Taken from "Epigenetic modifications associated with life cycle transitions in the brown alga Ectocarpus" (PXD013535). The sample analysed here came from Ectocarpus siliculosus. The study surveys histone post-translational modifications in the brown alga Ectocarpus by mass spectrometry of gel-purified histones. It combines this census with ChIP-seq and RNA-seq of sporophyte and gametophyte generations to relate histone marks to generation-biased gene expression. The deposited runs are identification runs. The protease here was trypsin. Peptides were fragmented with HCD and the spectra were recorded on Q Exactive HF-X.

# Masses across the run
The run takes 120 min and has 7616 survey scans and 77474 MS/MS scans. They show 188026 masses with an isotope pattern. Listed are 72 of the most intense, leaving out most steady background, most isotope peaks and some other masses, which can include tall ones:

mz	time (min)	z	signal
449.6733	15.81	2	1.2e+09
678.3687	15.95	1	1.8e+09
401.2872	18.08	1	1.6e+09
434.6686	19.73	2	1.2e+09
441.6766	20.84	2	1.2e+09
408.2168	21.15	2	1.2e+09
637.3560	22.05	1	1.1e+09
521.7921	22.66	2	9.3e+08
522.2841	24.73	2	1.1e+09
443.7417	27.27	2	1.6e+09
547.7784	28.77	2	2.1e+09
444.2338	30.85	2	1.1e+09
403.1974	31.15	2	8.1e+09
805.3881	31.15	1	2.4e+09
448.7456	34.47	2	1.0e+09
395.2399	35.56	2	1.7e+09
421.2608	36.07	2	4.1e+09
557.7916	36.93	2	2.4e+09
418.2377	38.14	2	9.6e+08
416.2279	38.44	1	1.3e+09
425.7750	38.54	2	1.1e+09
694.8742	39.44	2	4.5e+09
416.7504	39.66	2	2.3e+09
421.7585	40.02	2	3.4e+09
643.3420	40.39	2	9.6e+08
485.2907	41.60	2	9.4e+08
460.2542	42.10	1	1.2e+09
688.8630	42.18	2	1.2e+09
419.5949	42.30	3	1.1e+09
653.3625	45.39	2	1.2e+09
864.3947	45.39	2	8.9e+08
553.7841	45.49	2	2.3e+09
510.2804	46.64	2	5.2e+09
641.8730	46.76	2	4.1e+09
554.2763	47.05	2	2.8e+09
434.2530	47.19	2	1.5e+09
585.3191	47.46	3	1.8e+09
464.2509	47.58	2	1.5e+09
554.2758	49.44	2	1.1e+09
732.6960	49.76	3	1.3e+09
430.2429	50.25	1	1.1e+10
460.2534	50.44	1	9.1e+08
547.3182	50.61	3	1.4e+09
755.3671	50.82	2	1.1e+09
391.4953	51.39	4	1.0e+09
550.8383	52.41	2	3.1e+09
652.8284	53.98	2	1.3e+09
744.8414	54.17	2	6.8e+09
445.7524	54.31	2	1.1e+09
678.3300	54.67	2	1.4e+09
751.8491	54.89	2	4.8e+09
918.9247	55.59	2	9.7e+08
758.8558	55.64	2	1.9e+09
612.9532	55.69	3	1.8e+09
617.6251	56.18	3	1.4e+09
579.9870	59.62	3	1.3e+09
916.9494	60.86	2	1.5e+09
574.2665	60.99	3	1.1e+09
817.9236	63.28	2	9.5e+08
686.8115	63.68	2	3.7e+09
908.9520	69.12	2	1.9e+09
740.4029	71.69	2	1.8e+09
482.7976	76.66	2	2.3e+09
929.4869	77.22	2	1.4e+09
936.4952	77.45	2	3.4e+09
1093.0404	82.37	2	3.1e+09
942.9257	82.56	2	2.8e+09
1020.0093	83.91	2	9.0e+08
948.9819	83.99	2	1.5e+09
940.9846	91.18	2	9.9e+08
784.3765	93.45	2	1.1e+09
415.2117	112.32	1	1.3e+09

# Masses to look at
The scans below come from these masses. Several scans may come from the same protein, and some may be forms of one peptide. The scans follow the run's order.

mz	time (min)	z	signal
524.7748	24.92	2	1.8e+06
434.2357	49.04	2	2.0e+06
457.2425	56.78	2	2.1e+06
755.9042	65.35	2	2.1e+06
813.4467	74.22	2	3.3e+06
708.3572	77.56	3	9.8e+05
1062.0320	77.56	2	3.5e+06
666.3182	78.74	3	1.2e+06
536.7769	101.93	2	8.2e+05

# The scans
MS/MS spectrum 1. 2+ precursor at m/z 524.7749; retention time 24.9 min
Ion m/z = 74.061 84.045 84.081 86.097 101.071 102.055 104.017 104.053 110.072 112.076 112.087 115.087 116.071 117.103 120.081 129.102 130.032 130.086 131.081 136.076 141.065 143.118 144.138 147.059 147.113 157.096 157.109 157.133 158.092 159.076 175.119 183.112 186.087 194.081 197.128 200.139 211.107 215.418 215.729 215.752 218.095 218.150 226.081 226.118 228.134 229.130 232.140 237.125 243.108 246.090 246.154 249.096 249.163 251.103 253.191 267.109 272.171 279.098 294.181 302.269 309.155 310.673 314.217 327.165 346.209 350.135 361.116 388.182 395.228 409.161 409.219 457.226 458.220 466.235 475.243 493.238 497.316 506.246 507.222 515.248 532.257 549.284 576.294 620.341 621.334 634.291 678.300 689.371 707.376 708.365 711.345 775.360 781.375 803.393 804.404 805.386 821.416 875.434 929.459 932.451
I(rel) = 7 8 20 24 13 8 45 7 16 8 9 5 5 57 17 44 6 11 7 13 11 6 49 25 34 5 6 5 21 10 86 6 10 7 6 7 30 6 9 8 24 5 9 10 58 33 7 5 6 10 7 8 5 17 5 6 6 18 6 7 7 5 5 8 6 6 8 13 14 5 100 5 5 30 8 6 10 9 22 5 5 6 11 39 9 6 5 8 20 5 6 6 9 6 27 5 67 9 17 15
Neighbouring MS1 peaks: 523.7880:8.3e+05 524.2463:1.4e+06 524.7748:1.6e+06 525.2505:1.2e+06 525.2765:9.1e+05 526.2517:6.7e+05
Sequence: VQNSPQTFK (99%)
Source protein: Non-canonical E2 ubiquitin-conjugating enzyme C-terminal domain-containing protein (Esi_0003_0216, D7FW41)
Annotation: 821.416 y7, 228.134 b2, 129.102 y1-H2O, 620.341 y5, 147.113 y1, 466.235 y8-H2O++, 211.107 b2-NH3, 84.081 Imm-K-NH3, 707.376 y6, 120.081 Imm-F, 932.451 y8-NH3, 395.228 y3, 101.071 Imm-Q, 130.086 y1-NH3, 475.243 y8++, 84.045 Imm-Q-NH3, 327.165 PQT internal, 689.371 y6-H2O, 74.061 Imm-T, 200.139 a2, 309.155 PQT-H2O internal, 294.181 y2, 310.673 y5++

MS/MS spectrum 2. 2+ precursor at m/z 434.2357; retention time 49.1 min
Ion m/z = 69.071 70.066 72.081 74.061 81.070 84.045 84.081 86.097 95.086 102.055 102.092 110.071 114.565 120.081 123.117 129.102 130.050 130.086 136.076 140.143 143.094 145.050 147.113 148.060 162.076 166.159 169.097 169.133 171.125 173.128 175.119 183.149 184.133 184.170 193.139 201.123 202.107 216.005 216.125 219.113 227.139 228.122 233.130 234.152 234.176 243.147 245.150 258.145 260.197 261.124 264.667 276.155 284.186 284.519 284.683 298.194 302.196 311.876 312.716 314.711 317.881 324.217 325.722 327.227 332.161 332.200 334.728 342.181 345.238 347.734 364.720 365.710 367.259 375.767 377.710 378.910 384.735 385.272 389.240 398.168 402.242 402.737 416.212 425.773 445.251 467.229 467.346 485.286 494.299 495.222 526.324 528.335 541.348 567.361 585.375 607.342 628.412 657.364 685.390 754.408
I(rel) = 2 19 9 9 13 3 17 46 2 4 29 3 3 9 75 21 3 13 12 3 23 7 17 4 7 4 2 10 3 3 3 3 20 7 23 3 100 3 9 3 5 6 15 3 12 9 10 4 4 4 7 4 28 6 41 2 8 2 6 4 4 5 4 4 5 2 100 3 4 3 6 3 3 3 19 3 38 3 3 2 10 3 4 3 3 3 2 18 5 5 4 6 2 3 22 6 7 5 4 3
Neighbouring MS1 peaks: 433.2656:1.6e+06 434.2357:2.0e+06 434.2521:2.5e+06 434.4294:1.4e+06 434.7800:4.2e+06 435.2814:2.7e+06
Sequence: M[+15.9949]IAFLEK (90%)
Source protein: Non-canonical E2 ubiquitin-conjugating enzyme C-terminal domain-containing protein (Esi_0003_0216, D7FW41)
Annotation: 86.097 Imm-L/I, 129.102 y1-H2O, 147.113 y1, 84.081 Imm-K-NH3, 233.130 a2, 130.086 y1-NH3, 120.081 Imm-F, 607.342 y5, 332.161 b3, 102.055 Imm-E, 261.124 b2, 258.145 y2-H2O, 276.155 y2, 84.045 Imm-E-H2O, 389.240 y3

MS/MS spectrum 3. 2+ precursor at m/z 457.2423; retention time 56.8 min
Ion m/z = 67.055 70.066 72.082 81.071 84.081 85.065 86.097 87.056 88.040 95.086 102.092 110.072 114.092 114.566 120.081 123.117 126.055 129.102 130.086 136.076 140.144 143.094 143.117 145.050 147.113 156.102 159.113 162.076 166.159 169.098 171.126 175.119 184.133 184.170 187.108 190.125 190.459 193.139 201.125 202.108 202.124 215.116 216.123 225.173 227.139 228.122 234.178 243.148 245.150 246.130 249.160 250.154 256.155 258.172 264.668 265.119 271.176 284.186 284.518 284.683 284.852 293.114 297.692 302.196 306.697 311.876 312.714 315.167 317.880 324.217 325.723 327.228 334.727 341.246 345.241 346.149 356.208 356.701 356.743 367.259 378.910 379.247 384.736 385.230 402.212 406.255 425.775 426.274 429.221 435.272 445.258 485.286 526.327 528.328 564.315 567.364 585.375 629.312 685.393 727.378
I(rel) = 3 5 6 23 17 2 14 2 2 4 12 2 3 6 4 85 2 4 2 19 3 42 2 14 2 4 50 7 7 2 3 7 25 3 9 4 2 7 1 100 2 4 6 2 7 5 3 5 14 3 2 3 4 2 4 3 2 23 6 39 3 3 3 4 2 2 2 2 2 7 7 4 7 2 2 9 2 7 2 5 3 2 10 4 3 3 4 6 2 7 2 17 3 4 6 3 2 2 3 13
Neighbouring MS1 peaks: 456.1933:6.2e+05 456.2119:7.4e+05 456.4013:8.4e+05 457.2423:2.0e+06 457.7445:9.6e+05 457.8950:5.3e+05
Sequence: SVYEFLR (95%)
Source protein: Non-canonical E2 ubiquitin-conjugating enzyme C-terminal domain-containing protein (Esi_0003_0216, D7FW41)
Annotation: 159.113 a2, 136.076 Imm-Y, 86.097 Imm-L/I, 727.378 y5, 187.108 b2, 435.272 y3, 175.119 y1, 564.315 y4, 72.082 Imm-V, 120.081 Imm-F, 169.098 b2-H2O, 271.176 y2-NH3

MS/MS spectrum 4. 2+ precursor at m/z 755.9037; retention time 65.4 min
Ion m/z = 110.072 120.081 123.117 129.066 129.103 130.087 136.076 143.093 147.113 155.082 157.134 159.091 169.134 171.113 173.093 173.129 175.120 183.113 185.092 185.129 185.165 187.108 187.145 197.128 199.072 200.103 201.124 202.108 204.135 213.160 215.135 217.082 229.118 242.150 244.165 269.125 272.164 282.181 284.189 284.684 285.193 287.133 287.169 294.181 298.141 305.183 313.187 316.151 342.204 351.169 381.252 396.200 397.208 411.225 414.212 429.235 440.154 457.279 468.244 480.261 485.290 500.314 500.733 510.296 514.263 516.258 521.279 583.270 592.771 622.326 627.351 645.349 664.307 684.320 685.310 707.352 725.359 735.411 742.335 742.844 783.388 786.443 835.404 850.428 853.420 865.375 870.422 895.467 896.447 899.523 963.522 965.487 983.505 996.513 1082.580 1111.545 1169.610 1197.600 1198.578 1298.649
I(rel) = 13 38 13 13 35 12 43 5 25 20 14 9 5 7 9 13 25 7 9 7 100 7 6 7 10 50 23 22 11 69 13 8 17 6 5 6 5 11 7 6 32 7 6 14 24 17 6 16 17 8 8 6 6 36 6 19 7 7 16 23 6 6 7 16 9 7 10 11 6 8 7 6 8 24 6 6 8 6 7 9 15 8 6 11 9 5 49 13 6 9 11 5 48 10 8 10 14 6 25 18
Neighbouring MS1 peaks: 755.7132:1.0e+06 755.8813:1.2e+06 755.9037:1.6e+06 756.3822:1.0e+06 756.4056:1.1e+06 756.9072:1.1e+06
Sequence: LVESVISVTDYTGK (99%)
Source protein: Non-canonical E2 ubiquitin-conjugating enzyme C-terminal domain-containing protein (Esi_0003_0216, D7FW41)
Annotation: 185.165 a2, 213.160 b2, 870.422 y8, 983.505 y9, 136.076 Imm-Y, 411.225 b4-H2O, 129.103 y1-H2O, 147.113 y1, 298.141 VES-H2O internal, 684.320 y6, 201.124 IS internal, 429.235 b4, 1298.649 y12, 342.204 b3, 229.118 VE internal, 305.183 y3, 316.151 VES internal, 468.244 y4, 510.296 b5-H2O, 783.388 y7, 1169.610 y11, 173.129 IS-CO internal, 130.087 y1-NH3, 204.135 y2, 583.270 y5, 199.072 ES-H2O internal, 1082.580 y10, 217.082 ES internal, 183.113 IS-H2O internal, 187.108 y2-NH3, 287.169 y3-H2O, 965.487 y9-H2O

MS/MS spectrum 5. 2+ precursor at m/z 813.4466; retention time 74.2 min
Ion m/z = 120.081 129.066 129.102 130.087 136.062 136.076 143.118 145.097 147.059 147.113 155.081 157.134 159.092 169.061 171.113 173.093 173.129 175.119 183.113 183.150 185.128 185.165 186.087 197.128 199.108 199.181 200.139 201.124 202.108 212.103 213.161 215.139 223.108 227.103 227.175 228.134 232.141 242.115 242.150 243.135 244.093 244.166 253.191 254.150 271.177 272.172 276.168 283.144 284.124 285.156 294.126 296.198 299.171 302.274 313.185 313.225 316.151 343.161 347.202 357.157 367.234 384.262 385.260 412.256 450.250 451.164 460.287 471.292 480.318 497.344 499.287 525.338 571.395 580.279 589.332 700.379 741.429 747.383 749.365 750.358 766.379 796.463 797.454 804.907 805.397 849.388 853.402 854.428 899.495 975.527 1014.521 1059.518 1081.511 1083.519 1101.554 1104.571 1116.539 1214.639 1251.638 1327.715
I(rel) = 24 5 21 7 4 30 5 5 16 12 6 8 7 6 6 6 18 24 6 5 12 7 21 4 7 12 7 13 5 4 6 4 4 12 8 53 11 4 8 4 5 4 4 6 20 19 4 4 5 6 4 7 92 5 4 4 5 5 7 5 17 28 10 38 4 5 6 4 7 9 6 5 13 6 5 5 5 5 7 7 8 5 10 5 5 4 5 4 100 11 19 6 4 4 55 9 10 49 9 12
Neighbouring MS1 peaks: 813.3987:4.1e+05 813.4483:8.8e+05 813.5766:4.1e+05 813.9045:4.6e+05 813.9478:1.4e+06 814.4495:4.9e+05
Sequence: GGLAILSDPNVEIATR (99%)
Source protein: Non-canonical E2 ubiquitin-conjugating enzyme C-terminal domain-containing protein (Esi_0003_0216, D7FW41)
Annotation: 899.495 y8, 299.171 b4, 1101.554 y10, 228.134 b3, 1214.639 y11, 412.256 b5, 384.262 a5, 175.119 y1, 271.177 a4, 1014.521 y9, 173.129 LS-CO internal, 201.124 LS internal, 185.128 LA internal, 1327.715 y12, 199.181 IL-CO internal, 497.344 a6, 227.175 IL internal, 157.134 LA-CO internal, 242.150 GLA internal, 347.202 y3, 200.139 a3, 183.113 LS-H2O internal, 460.287 y4, 171.113 GL internal, 155.081 AT-H2O internal, 173.093 AT internal, 316.151 LSD internal, 589.332 y5, 525.338 b6, 145.097 AT-CO internal, 343.161 NVE internal, 143.118 GL-CO internal, 243.135 EI internal, 215.139 EI-CO internal, 212.103 PN internal, 450.250 y8++, 276.168 y2

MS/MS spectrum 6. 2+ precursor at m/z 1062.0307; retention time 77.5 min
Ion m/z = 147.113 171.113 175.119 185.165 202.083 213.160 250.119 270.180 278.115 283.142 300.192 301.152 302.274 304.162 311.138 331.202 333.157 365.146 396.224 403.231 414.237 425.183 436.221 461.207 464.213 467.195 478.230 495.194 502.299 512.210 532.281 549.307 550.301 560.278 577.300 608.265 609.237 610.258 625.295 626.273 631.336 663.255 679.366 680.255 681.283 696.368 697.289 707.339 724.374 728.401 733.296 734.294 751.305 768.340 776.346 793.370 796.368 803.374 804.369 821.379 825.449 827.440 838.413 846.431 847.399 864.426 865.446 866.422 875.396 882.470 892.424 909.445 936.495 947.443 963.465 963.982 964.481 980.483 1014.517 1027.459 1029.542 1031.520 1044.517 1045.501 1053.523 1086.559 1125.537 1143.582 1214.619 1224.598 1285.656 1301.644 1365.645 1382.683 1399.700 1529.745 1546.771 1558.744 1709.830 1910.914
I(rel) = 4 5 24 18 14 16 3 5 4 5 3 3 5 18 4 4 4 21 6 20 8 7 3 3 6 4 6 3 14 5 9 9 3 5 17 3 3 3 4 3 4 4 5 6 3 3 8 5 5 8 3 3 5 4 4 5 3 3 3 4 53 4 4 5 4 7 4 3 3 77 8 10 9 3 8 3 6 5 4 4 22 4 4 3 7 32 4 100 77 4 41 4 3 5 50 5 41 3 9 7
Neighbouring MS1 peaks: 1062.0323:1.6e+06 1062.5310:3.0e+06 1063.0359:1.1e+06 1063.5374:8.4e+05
Sequence: LVSNYFNAAGGFGPPEVVER (99%)
Source protein: SAM-dependent methyltransferases (Esi_0026_0098, D8LJL7)
Annotation: 1143.582 y11, 1214.619 y12, 882.470 y8, 825.449 y7, 1399.700 y14, 1546.771 y15, 1285.656 y13, 1086.559 y10, 175.119 y1, 1029.542 y9, 365.146 SNY internal, 403.231 y3, 185.165 a2, 304.162 y2, 577.300 b5, 213.160 b2, 202.083 SN internal, 502.299 y4, 909.445 b8, 1709.830 y16, 549.307 a5, 728.401 y6, 963.465 b9-NH3, 892.424 b8-NH3, 414.237 b4, 1910.914 y18, 425.183 NYF internal, 1053.523 precursor-NH3++, 396.224 b4-H2O, 464.213 VSNY internal, 560.278 b5-NH3, 707.339 b6-NH3, 1382.683 y14-NH3, 980.483 b9, 283.142 YF-CO internal, 1529.745 y15-NH3, 724.374 b6, 865.446 y8-NH3, 838.413 b7, 278.115 NY internal, 821.379 b7-NH3, 333.157 FNA internal, 631.336 y5, 311.138 YF internal, 301.152 VSN internal, 947.443 y18-NH3++, 250.119 NY-CO internal, 300.192 b3

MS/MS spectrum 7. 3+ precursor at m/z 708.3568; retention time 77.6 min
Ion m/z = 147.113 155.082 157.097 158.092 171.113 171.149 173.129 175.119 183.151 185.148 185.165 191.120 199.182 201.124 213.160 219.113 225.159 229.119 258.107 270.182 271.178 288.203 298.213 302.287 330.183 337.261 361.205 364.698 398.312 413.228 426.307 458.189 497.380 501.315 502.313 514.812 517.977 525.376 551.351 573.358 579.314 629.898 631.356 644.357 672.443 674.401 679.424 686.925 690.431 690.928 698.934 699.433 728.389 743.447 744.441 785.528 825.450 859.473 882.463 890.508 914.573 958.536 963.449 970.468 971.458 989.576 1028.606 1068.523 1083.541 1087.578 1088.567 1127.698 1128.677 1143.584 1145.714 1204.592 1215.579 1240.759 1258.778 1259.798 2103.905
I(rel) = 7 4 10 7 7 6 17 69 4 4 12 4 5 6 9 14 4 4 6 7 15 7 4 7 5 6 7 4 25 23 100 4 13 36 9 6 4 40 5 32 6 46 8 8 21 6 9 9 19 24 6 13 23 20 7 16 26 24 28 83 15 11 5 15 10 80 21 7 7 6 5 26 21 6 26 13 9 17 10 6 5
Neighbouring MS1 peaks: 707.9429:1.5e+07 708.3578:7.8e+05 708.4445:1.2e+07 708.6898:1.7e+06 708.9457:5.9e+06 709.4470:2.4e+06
Same neutral mass as scan 6, in a different charge state and at about the same time. The peaks in common include that scan's b2, y1, y6, y7, y8 and y11.
Sequence: LVSNYFNAAGGFGPPEVVER (90%)
Source protein: SAM-dependent methyltransferases (Esi_0026_0098, D8LJL7)
Annotation: 175.119 y1, 882.463 y8, 825.450 y7, 728.389 y6, 413.228 y7++, 185.165 a2, 213.160 b2, 158.092 y1-NH3, 1143.584 y11, 963.449 b9-NH3, 364.698 y6++

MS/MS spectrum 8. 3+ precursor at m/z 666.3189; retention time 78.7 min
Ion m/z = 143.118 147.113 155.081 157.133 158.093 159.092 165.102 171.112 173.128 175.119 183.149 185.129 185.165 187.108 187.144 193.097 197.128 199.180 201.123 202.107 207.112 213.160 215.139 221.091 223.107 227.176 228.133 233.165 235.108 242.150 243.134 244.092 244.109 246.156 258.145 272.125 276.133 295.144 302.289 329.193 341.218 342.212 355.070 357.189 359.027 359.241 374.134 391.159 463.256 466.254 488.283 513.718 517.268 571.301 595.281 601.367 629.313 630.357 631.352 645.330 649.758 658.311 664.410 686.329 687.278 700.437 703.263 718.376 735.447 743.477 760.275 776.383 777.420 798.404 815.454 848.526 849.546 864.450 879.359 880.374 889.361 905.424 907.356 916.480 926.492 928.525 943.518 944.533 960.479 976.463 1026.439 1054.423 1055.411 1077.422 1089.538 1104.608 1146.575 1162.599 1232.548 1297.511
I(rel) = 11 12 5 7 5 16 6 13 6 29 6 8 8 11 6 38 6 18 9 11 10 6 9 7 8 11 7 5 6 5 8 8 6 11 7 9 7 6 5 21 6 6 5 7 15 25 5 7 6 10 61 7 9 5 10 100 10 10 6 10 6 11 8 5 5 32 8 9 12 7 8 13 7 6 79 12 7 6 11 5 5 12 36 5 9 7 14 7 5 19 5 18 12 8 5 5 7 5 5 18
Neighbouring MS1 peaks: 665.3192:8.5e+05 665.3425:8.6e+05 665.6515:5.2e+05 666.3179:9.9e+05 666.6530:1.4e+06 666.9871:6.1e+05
Sequence: GYSEHEGFFQDVLEIAR (99%)
Source protein: Non-canonical E2 ubiquitin-conjugating enzyme C-terminal domain-containing protein (Esi_0003_0216, D7FW41)
Annotation: 601.367 y5, 815.454 y7, 488.283 y4, 193.097 a2, 907.356 b8, 700.437 y6, 175.119 y1, 359.241 y3, 1297.511 b11, 1054.423 b9, 943.518 y8, 879.359 a8, 246.156 y2, 926.492 y8-NH3, 215.139 LE-CO internal, 703.263 b6, 244.092 QD internal, 185.165 VL-CO internal, 243.134 LE internal, 185.129 IA internal, 157.133 IA-CO internal, 221.091 b2, 276.133 FQ internal, 391.159 FQD internal, 213.160 VL internal, 342.212 y3-NH3, 295.144 FF internal, 463.256 y8-H2O++, 158.093 y1-NH3

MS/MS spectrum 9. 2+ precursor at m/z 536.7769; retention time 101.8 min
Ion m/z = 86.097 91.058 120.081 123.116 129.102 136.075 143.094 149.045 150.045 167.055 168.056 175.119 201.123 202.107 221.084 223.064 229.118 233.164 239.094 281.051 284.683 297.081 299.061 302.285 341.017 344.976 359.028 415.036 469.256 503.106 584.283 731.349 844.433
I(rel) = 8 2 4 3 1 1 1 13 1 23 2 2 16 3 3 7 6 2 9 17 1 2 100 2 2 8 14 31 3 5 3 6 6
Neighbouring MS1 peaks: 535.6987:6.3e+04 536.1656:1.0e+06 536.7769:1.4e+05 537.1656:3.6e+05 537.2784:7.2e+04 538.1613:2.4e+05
Sequence: DILFDFFR (99%)
Source protein: Non-canonical E2 ubiquitin-conjugating enzyme C-terminal domain-containing protein (Esi_0003_0216, D7FW41)
Annotation: 201.123 a2, 86.097 Imm-L/I, 844.433 y6, 731.349 y5, 229.118 b2, 120.081 Imm-F, 469.256 y3, 584.283 y4, 175.119 y1

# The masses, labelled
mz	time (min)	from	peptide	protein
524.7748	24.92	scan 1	VQNSPQTFK	Non-canonical E2 ubiquitin-conjugating enzyme C-terminal domain-containing protein (D7FW41)
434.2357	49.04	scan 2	M[+15.9949]IAFLEK	Non-canonical E2 ubiquitin-conjugating enzyme C-terminal domain-containing protein (D7FW41)
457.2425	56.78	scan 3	SVYEFLR	Non-canonical E2 ubiquitin-conjugating enzyme C-terminal domain-containing protein (D7FW41)
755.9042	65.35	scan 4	LVESVISVTDYTGK	Non-canonical E2 ubiquitin-conjugating enzyme C-terminal domain-containing protein (D7FW41)
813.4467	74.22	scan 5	GGLAILSDPNVEIATR	Non-canonical E2 ubiquitin-conjugating enzyme C-terminal domain-containing protein (D7FW41)
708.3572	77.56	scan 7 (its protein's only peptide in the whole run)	LVSNYFNAAGGFGPPEVVER	SAM-dependent methyltransferases (D8LJL7) (rests on one peptide)
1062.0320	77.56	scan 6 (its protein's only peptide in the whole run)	LVSNYFNAAGGFGPPEVVER	SAM-dependent methyltransferases (D8LJL7) (rests on one peptide)
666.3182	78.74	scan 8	GYSEHEGFFQDVLEIAR	Non-canonical E2 ubiquitin-conjugating enzyme C-terminal domain-containing protein (D7FW41)
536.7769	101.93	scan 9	DILFDFFR	Non-canonical E2 ubiquitin-conjugating enzyme C-terminal domain-containing protein (D7FW41)

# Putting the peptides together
- Scans 1, 2, 3, 4, 5, 8 and 9: 7 peptides of Non-canonical E2 ubiquitin-conjugating enzyme C-terminal domain-containing protein (Esi_0003_0216, D7FW41). These scans cover residues 140-153, 196-212, 255-261, 264-279, 343-349, 429-437 and 520-527 of its 582 residues.